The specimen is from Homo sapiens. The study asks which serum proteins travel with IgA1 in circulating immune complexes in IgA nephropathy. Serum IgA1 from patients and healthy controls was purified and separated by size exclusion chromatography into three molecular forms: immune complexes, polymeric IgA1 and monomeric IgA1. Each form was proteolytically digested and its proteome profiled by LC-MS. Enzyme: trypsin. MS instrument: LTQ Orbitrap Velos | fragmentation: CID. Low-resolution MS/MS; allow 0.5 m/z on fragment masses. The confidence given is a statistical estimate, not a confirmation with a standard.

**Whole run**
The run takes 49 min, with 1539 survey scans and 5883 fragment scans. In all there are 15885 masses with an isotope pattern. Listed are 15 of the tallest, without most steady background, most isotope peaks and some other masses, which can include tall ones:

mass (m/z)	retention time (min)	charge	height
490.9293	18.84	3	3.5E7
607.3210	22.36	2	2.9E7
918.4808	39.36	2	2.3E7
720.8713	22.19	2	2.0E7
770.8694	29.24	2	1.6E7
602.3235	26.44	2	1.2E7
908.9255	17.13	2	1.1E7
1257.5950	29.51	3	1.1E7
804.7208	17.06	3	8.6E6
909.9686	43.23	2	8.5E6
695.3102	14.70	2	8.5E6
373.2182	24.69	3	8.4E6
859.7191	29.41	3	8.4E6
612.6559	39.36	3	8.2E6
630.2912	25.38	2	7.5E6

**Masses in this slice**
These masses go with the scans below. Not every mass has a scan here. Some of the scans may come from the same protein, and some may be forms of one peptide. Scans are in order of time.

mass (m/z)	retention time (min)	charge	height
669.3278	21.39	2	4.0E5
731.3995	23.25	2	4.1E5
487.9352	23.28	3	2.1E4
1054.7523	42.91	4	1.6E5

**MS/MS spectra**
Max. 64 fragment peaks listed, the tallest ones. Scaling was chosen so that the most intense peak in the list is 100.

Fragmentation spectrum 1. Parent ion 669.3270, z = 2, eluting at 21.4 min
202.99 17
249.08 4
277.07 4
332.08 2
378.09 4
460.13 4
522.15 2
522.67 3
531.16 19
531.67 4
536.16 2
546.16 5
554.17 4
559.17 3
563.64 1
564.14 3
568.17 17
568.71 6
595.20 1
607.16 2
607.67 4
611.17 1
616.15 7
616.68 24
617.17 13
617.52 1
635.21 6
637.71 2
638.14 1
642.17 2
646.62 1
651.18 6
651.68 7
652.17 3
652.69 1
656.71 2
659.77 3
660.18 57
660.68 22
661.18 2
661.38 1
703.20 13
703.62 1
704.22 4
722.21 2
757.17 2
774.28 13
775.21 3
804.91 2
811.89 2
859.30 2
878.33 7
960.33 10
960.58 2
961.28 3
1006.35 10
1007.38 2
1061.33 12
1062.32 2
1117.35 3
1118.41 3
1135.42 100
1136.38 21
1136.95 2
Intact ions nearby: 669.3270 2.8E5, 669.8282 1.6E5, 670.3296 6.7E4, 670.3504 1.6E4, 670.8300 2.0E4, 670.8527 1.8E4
Top candidate: YLTWASRQEPS
Assignment confidence: very strong
Also possible: none close
Source protein: Immunoglobulin heavy constant alpha 1 (IGHA1, P01876) (or a close relative)
Interpreted peaks:
202.99 y2
249.08 a2
277.07 b2
332.08 y3
378.09 b3
460.13 y4
531.16 y9 2+
546.16 b4-H2O
564.14 b4
568.17 b9 2+
607.16 a5
616.15 y5
616.68 b10 2+
617.17 b5-H2O
635.21 b5
660.18 p-H2O 2+
703.20 y6
722.21 b6
774.28 y7
775.21 y7 M+1
878.33 b7
960.33 y8
1006.35 b8
1007.38 b8 M+1
1061.33 y9
1062.32 y9 M+1
1117.35 b9-H2O
1135.42 b9
1136.38 b9 M+1

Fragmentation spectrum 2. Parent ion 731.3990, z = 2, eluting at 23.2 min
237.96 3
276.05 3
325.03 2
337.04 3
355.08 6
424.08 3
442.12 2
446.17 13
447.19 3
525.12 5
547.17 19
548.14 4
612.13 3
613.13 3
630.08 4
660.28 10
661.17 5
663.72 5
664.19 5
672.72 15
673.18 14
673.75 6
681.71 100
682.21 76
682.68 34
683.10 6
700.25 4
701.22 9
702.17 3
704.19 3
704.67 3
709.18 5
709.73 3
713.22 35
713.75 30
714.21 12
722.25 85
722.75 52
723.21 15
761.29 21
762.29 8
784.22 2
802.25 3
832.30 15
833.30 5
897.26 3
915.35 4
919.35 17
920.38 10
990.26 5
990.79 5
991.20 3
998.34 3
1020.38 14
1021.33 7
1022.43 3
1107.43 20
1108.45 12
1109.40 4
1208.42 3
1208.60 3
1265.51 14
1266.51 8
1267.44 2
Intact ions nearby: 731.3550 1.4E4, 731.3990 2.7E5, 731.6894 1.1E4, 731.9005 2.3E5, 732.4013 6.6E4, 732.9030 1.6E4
Top candidate: VPGTSTSATLTGLTR
Assignment confidence: very strong
Also possible: none close
Source protein: Fibronectin (FN1, P02751)
Interpreted peaks:
276.05 y2
337.04 b4-H2O
355.08 b4
424.08 b5-H2O
442.12 b5
446.17 y4
447.19 y4 M+1
525.12 b6-H2O
547.17 y5
548.14 y5 M+1
612.13 b7-H2O
630.08 b7
660.28 y6
661.17 y6 M+1
672.72 y14-H2O 2+
681.71 y14 2+
701.22 b8
702.17 b8 M+1
722.25 p-H2O 2+
761.29 y7
762.29 y7 M+1
784.22 b9-H2O
802.25 b9
832.30 y8
833.30 y8 M+1
897.26 b10-H2O
915.35 b10
919.35 y9
920.38 y9 M+1
998.34 b11-H2O
1020.38 y10
1021.33 y10 M+1
1107.43 y11
1108.45 y11 M+1
1208.60 y12
1265.51 y13
1266.51 y13 M+1

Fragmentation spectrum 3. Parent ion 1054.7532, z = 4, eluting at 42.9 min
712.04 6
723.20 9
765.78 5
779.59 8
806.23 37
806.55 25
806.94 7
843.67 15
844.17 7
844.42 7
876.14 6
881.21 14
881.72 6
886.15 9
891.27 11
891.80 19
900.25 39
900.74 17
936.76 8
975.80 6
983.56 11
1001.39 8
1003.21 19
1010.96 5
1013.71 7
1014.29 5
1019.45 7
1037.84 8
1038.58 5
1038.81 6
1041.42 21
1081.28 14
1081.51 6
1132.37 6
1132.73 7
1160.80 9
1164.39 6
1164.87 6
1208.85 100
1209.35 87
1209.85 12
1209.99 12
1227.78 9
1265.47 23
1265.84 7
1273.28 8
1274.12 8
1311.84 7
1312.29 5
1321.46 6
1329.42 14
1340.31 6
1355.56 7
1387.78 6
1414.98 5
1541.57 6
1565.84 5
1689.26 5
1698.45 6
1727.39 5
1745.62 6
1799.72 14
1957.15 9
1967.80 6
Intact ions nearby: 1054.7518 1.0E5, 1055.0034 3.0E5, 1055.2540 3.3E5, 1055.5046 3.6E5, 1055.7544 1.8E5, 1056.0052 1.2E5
Top candidate: TPFVTHPGYDTGN(deam)GIQLPGTSGQQPSVGQQMIFEEHGFR
Assignment confidence: strong
Also possible: none close
Source protein: Fibronectin (FN1, P02751)
Interpreted peaks:
723.20 b14 2+
806.23 y22 3+
900.25 b17 2+
1081.28 y19 2+
1132.37 y20 2+
1160.80 y21 2+
1164.39 b23 2+
1208.85 y22 2+
1265.47 y23 2+
1329.42 y24 2+
1414.98 y26 2+
1799.72 b17

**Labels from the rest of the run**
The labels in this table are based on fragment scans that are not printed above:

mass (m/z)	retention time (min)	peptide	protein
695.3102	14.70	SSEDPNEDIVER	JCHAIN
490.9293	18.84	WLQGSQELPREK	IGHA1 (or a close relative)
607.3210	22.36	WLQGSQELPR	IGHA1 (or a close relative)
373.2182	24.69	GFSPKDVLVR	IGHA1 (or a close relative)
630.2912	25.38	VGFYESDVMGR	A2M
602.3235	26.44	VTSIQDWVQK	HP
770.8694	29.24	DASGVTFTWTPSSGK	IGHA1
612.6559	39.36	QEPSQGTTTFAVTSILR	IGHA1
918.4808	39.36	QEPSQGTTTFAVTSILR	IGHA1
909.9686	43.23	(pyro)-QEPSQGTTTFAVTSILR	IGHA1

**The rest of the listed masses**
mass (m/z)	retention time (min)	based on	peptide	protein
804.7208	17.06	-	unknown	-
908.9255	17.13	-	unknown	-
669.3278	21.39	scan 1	YLTWASRQEPS	IGHA1 (or a close relative)
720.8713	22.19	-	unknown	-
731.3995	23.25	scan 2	VPGTSTSATLTGLTR	FN1
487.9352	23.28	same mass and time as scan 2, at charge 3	VPGTSTSATLTGLTR	FN1
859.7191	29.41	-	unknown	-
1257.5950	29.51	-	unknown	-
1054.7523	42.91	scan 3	TPFVTHPGYDTGN(deam)GIQLPGTSGQQPSVGQQMIFEEHGFR	FN1

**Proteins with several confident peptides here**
- Scans 2 and 3: 2 peptides of Fibronectin (FN1, P02751). These scans cover residues 2111-2149 and 2241-2255 of its 2477 residues.